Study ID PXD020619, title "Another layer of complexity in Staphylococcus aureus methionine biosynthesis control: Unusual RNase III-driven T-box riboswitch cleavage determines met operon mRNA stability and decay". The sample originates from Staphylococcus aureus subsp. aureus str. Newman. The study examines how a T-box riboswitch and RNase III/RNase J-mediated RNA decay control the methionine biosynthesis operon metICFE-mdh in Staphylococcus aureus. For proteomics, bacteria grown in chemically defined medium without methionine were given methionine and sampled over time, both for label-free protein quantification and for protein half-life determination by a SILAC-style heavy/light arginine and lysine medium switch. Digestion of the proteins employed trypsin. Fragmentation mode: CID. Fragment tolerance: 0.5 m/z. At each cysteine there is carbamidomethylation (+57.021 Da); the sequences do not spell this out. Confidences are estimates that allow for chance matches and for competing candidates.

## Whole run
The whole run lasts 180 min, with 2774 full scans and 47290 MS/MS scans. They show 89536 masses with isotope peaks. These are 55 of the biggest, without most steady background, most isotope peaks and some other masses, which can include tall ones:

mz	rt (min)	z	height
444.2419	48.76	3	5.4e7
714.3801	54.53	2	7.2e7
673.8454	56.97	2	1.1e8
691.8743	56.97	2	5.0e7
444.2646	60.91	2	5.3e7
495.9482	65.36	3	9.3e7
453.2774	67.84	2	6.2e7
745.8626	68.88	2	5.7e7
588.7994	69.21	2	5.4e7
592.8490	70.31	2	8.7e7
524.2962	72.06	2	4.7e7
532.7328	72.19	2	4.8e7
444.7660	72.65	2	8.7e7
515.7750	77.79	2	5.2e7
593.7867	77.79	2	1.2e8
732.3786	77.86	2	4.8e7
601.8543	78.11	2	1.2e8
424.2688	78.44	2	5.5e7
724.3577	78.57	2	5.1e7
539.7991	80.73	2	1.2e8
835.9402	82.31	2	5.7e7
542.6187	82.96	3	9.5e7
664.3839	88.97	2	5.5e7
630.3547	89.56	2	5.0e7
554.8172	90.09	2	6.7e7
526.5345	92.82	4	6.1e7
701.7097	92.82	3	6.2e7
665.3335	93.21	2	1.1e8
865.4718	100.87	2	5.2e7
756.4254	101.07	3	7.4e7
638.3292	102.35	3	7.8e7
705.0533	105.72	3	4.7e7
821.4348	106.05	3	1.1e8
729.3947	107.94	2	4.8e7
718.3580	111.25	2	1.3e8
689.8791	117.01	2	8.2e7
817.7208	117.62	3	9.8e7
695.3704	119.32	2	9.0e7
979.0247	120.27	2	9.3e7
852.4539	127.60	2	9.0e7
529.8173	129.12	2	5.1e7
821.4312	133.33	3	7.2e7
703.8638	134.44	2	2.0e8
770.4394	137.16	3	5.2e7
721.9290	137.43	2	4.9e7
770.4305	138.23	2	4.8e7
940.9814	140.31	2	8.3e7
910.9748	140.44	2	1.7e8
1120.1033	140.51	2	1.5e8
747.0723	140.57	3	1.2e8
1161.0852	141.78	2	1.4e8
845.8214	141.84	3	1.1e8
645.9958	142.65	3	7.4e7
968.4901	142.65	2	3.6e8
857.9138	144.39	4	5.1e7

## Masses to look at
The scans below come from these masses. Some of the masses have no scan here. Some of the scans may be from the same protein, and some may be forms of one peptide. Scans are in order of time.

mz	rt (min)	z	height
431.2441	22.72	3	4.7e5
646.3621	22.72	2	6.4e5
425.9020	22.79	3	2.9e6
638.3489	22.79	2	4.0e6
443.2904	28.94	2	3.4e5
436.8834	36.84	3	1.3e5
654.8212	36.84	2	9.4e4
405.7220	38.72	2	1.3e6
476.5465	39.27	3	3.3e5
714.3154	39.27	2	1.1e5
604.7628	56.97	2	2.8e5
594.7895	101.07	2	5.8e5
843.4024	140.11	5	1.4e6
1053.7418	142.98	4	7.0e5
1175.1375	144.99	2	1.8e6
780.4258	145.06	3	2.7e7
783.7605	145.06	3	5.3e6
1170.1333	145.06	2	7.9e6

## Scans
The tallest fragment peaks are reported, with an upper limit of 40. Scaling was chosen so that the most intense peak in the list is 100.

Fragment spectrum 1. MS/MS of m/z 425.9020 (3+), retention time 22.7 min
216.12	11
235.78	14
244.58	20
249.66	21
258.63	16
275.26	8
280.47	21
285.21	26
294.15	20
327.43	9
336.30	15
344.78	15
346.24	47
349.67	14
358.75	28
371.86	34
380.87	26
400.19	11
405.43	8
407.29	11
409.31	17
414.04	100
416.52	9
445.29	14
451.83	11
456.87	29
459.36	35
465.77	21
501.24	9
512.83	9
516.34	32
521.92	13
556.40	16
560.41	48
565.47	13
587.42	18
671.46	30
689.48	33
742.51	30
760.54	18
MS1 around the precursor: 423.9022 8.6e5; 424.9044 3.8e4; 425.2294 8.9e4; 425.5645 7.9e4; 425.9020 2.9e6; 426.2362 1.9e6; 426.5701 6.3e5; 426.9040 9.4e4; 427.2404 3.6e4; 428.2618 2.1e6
Likeliest peptide: SKQTAAETLAQK
Confidence: firm
Peak labels:
* 275.26 = y2+
* 346.24 = y3+
* 459.36 = y4+
* 560.41 = y5+
* 689.48 = y6+
* 760.54 = y7+
* 380.87 = y7++
* 416.52 = y8++
* 216.12 = b2+
* 445.29 = b4+
* 516.34 = b5+
* 587.42 = b6+
* 294.15 = b6++
* 358.75 = b7++
* 409.31 = b8++
* 465.77 = b9++
* 501.24 = b10++
* 565.47 = b11++
* 671.46 = y6-H2O+
* 285.21 = b6-H2O++
* 456.87 = b9-H2O++
* 556.40 = b11-H2O++

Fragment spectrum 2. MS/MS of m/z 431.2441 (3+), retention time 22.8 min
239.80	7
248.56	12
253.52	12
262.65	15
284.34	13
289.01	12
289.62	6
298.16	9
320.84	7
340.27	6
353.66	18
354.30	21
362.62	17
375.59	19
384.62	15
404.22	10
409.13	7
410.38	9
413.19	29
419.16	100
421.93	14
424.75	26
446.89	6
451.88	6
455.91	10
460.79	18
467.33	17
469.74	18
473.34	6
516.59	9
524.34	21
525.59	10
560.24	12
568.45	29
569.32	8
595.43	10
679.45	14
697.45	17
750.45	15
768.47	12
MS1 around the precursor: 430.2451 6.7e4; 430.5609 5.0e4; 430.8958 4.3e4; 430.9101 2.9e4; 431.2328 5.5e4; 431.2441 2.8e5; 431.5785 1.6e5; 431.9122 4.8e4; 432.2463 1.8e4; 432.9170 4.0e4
Likeliest peptide: SK[Label:13C(6)15N(2)]QTAAETLAQK[Label:13C(6)15N(2)]
Confidence: firm
Peak labels:
* 354.30 = y3+
* 467.33 = y4+
* 568.45 = y5+
* 697.45 = y6+
* 768.47 = y7+
* 524.34 = b5+
* 595.43 = b6+
* 298.16 = b6++
* 413.19 = b8++
* 469.74 = b9++
* 340.27 = y6-H2O++
* 404.22 = b8-H2O++
* 460.79 = b9-H2O++

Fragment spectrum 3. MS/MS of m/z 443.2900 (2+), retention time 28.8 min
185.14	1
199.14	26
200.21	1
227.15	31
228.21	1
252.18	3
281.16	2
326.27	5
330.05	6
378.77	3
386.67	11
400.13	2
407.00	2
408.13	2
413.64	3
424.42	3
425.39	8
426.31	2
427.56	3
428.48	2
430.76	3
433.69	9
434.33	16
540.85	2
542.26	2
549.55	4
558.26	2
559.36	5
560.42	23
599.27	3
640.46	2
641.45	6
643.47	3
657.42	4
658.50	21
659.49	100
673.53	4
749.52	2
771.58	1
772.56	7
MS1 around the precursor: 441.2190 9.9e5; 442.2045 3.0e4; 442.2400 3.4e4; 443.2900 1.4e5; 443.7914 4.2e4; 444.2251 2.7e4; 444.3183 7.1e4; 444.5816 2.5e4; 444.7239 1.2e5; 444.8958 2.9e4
Likeliest peptide: ILVDGK[Label:13C(6)15N(2)]PK[Label:13C(6)15N(2)]
Confidence: good
Peak labels:
* 252.18 = y2+
* 560.42 = y5+
* 659.49 = y6+
* 772.56 = y7+
* 386.67 = y7++
* 227.15 = b2+
* 326.27 = b3+
* 641.45 = y6-H2O+
* 199.14 = a2+
* 434.33 = precursor-H2O++

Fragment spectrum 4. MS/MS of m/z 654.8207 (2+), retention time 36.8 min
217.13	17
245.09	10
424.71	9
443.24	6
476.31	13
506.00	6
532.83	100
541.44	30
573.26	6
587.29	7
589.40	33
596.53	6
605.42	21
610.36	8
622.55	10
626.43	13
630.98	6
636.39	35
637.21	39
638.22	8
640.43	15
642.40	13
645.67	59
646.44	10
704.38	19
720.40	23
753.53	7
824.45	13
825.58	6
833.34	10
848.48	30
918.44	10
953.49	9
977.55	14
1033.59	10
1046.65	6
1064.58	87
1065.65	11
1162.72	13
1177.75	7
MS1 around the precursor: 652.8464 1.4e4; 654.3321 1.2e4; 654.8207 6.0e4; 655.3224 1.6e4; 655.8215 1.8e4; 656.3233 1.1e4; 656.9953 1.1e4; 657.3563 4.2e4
Likeliest peptide: MISEKDESIEK
Confidence: firm
Peak labels:
* 476.31 = y4+
* 605.42 = y5+
* 720.40 = y6+
* 848.48 = y7+
* 424.71 = y7++
* 977.55 = y8+
* 1064.58 = y9+
* 532.83 = y9++
* 1177.75 = y10+
* 245.09 = b2+
* 589.40 = b5+
* 704.38 = b6+
* 833.34 = b7+
* 1033.59 = b9+
* 1162.72 = b10+
* 587.29 = y5-H2O+
* 1046.65 = y9-H2O+
* 443.24 = b4-H2O+
* 217.13 = a2+
* 645.67 = precursor-H2O++
* 1065.65 = y9+ 13C

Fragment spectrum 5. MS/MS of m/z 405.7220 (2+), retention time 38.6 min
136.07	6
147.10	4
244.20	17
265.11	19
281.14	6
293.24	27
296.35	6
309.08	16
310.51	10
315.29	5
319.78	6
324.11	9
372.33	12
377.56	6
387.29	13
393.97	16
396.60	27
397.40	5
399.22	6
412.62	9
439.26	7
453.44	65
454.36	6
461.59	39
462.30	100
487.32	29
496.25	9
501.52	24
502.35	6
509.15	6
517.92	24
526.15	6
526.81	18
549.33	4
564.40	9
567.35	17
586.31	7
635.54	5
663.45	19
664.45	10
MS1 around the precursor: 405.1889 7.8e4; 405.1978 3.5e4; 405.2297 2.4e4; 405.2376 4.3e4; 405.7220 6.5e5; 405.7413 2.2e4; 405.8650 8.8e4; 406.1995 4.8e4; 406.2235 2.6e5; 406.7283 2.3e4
Likeliest peptide: SVGKEYK
Confidence: tentative
Peak labels:
* 147.10 = y1+
* 439.26 = y3+
* 567.35 = y4+
* 244.20 = b3+
* 372.33 = b4+
* 664.45 = b6+
* 293.24 = y2-NH3+
* 549.33 = y4-H2O+
* 136.07 = imm Y

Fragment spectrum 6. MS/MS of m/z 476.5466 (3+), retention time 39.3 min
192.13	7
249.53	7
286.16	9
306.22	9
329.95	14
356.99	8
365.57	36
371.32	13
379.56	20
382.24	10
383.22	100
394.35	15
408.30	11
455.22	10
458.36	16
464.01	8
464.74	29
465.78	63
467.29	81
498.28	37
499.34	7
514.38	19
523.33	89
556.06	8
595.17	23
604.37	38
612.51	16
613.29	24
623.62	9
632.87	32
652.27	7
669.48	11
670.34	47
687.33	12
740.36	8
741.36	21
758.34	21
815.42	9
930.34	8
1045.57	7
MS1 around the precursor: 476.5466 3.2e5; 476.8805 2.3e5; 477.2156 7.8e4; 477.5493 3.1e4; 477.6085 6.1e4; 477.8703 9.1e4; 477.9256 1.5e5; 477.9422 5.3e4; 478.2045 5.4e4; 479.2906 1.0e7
Likeliest peptide: YGPHTMAGDDPTR[Label:13C(6)15N(4)]
Confidence: firm
Peak labels:
* 286.16 = y2+
* 383.22 = y3+
* 192.13 = y3++
* 498.28 = y4+
* 249.53 = y4++
* 613.29 = y5+
* 670.34 = y6+
* 741.36 = y7+
* 371.32 = y7++
* 556.06 = y10++
* 604.37 = y11++
* 632.87 = y12++
* 455.22 = b4+
* 687.33 = b6+
* 758.34 = b7+
* 379.56 = b7++
* 815.42 = b8+
* 408.30 = b8++
* 930.34 = b9+
* 465.78 = b9++
* 1045.57 = b10+
* 523.33 = b10++
* 652.27 = y6-H2O+
* 740.36 = b7-H2O+
* 514.38 = b10-H2O++
* 499.34 = y4+ 13C

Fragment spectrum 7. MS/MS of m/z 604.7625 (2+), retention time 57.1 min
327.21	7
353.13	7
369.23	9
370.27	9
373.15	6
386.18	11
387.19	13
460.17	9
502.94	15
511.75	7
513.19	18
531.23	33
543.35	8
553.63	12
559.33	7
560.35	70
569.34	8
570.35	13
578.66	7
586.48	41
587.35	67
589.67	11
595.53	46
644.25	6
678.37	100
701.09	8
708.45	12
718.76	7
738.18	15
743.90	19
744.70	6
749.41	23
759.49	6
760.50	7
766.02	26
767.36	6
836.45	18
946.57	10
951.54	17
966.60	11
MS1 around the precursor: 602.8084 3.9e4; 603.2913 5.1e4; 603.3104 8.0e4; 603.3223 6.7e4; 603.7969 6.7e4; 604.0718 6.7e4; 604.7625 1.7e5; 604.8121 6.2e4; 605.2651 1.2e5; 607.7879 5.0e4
Likeliest peptide: DAADSAPSFGDR
Confidence: good
Peak labels:
* 678.37 = y6+
* 749.41 = y7+
* 836.45 = y8+
* 951.54 = y9+
* 511.75 = y10++
* 373.15 = b4+
* 460.17 = b5+
* 531.23 = b6+
* 502.94 = y10-H2O++
* 513.19 = b6-H2O+
* 595.53 = precursor-H2O++

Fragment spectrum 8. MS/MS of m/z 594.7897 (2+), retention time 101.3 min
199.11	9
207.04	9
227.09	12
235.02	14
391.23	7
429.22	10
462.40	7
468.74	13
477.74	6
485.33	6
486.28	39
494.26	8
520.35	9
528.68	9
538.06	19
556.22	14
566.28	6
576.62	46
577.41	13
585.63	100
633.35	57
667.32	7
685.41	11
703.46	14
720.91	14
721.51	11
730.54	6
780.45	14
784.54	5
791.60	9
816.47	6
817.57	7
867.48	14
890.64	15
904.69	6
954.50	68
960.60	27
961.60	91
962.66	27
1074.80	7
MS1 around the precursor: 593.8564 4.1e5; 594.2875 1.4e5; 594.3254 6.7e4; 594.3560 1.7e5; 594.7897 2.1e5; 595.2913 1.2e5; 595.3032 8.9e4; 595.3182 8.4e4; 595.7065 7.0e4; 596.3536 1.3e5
Likeliest peptide: YASSFFGPFR[Label:13C(6)15N(4)]
Confidence: firm
Peak labels:
* 429.22 = y3+
* 486.28 = y4+
* 633.35 = y5+
* 780.45 = y6+
* 867.48 = y7+
* 954.50 = y8+
* 477.74 = y8++
* 235.02 = b2+
* 556.22 = b5+
* 703.46 = b6+
* 468.74 = y8-H2O++
* 391.23 = b4-H2O+
* 207.04 = a2+
* 585.63 = precursor-H2O++

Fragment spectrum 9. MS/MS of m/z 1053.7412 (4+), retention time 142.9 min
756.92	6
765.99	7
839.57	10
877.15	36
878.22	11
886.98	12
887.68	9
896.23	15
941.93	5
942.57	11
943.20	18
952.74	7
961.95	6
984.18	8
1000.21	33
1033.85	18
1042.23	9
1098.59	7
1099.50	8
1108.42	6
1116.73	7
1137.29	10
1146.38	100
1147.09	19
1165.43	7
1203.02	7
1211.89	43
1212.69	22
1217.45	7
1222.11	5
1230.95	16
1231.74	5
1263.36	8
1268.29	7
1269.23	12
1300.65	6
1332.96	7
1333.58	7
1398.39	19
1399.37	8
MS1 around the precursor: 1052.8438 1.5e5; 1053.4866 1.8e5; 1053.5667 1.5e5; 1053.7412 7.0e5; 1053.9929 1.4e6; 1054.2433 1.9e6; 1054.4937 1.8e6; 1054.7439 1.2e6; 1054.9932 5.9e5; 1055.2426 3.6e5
Likeliest peptide: EADNTEKQTVTSLMEIMYEDMPQNLAEQYEIYKEK
Confidence: good
Peak labels:
* 1300.65 = y10+
* 877.15 = y14++
* 942.57 = y15++
* 1000.21 = y16++
* 1146.38 = y18++
* 1211.89 = y19++
* 1268.29 = y20++
* 1332.96 = y21++
* 1398.39 = y22++
* 1217.45 = b11+
* 839.57 = b15++
* 896.23 = b16++
* 1230.95 = b21++

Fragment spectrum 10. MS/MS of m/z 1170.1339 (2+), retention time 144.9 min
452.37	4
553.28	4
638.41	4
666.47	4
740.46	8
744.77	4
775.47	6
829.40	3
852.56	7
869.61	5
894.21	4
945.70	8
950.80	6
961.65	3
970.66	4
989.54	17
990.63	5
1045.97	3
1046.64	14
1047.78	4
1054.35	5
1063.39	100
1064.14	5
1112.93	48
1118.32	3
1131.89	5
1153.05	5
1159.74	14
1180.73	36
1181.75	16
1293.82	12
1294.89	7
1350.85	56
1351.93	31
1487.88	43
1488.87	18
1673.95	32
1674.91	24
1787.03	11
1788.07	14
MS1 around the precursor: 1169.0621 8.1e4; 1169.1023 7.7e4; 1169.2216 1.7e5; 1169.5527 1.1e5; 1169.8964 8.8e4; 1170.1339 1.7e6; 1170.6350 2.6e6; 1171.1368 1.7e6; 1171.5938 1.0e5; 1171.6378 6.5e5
Likeliest peptide: DVPQIIWHGLPLTEAFLFSR
Confidence: firm
Peak labels:
* 740.46 = y6+
* 869.61 = y7+
* 970.66 = y8+
* 1180.73 = y10+
* 1293.82 = y11+
* 1350.85 = y12+
* 1487.88 = y13+
* 744.77 = y13++
* 1673.95 = y14+
* 1787.03 = y15+
* 894.21 = y15++
* 950.80 = y16++
* 1063.39 = y18++
* 1112.93 = y19++
* 553.28 = b5+
* 666.47 = b6+
* 989.54 = b8+
* 1046.64 = b9+
* 1159.74 = b10+
* 1054.35 = y18-H2O++
* 961.65 = a8+
* 990.63 = b8+ 13C
* 1047.78 = b9+ 13C
* 1181.75 = y10+ 13C
* 1294.89 = y11+ 13C
* 1351.93 = y12+ 13C
* 1488.87 = y13+ 13C
* 1674.91 = y14+ 13C
* 1788.07 = y15+ 13C

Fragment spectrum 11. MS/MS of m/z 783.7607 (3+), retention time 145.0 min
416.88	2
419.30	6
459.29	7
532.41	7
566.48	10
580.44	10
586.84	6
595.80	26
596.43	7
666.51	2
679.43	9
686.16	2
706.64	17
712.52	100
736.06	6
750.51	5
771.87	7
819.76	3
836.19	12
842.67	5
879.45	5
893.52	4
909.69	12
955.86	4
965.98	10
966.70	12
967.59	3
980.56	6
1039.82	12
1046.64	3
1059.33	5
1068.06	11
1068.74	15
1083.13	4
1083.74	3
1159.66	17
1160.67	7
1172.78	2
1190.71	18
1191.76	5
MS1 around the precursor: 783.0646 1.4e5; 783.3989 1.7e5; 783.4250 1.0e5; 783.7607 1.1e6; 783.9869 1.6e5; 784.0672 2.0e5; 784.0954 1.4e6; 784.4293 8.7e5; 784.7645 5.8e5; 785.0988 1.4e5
Against scan 10, this peptide measures about 10.01 Da heavier. The peaks in common include that scan's b6+, b9+ and b10+. Shifted by that mass, divided by the ion's charge: scan 10's y6+ to 750.51, y7+ to 879.45, y8+ to 980.56, y10+ to 1190.71, y16++ to 955.86.
Likeliest peptide: DVPQIIWHGLPLTEAFLFSR[Label:13C(6)15N(4)]
Confidence: firm
Peak labels:
* 419.30 = y3+
* 532.41 = y4+
* 679.43 = y5+
* 750.51 = y6+
* 879.45 = y7+
* 980.56 = y8+
* 1190.71 = y10+
* 595.80 = y10++
* 842.67 = y14++
* 955.86 = y16++
* 1068.06 = y18++
* 712.52 = y18+++
* 666.51 = b6+
* 1046.64 = b9+
* 1159.66 = b10+
* 580.44 = b10++
* 736.06 = b13++
* 836.19 = b15++
* 909.69 = b16++
* 965.98 = b17++
* 1039.82 = b18++
* 1083.13 = b19++
* 586.84 = y10-H2O++
* 1160.67 = b10+ 13C
* 1191.76 = y10+ 13C

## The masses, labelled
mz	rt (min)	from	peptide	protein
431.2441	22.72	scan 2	SK[Label:13C(6)15N(2)]QTAAETLAQK[Label:13C(6)15N(2)]	pdhA
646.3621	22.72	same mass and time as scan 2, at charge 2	SK[Label:13C(6)15N(2)]QTAAETLAQK[Label:13C(6)15N(2)]	pdhA
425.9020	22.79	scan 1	SKQTAAETLAQK	pdhA
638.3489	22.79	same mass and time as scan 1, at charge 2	SKQTAAETLAQK	pdhA
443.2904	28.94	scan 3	ILVDGK[Label:13C(6)15N(2)]PK[Label:13C(6)15N(2)]	rpmB
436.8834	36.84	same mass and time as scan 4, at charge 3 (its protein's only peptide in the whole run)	MISEKDESIEK	Uncharacterized protein (A0A0H3KA78) (rests on one peptide)
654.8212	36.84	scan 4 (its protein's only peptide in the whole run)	MISEKDESIEK	Uncharacterized protein (A0A0H3KA78) (rests on one peptide)
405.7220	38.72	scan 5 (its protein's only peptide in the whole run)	SVGKEYK (only a guess)	Secretory antigen SsaA-like protein transposon-related protein (D2JL76), if the peptide is right (rests on one peptide)
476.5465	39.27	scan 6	YGPHTMAGDDPTR[Label:13C(6)15N(4)]	pdhA
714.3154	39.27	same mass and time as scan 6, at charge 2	YGPHTMAGDDPTR[Label:13C(6)15N(4)]	pdhA
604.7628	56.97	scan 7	DAADSAPSFGDR	hemB
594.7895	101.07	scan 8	YASSFFGPFR[Label:13C(6)15N(4)]	hemB
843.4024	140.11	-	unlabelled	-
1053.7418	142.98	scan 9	EADNTEKQTVTSLMEIMYEDMPQNLAEQYEIYKEK	pdhA
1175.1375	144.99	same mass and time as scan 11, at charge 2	DVPQIIWHGLPLTEAFLFSR[Label:13C(6)15N(4)]	pdhA
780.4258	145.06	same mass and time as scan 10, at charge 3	DVPQIIWHGLPLTEAFLFSR	pdhA
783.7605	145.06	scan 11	DVPQIIWHGLPLTEAFLFSR[Label:13C(6)15N(4)]	pdhA
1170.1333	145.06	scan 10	DVPQIIWHGLPLTEAFLFSR	pdhA

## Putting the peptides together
- Scans 1, 2, 6, 9, 10 and 11: 4 peptides of Pyruvate dehydrogenase E1 component subunit alpha (pdhA, P60089). These scans cover residues 106-125, 213-224, 270-282 and 333-367 of its 370 residues.
- Scans 7 and 8: 2 peptides of Delta-aminolevulinic acid dehydratase (hemB, P0C1R9). These scans cover residues 196-217 of its 323 residues.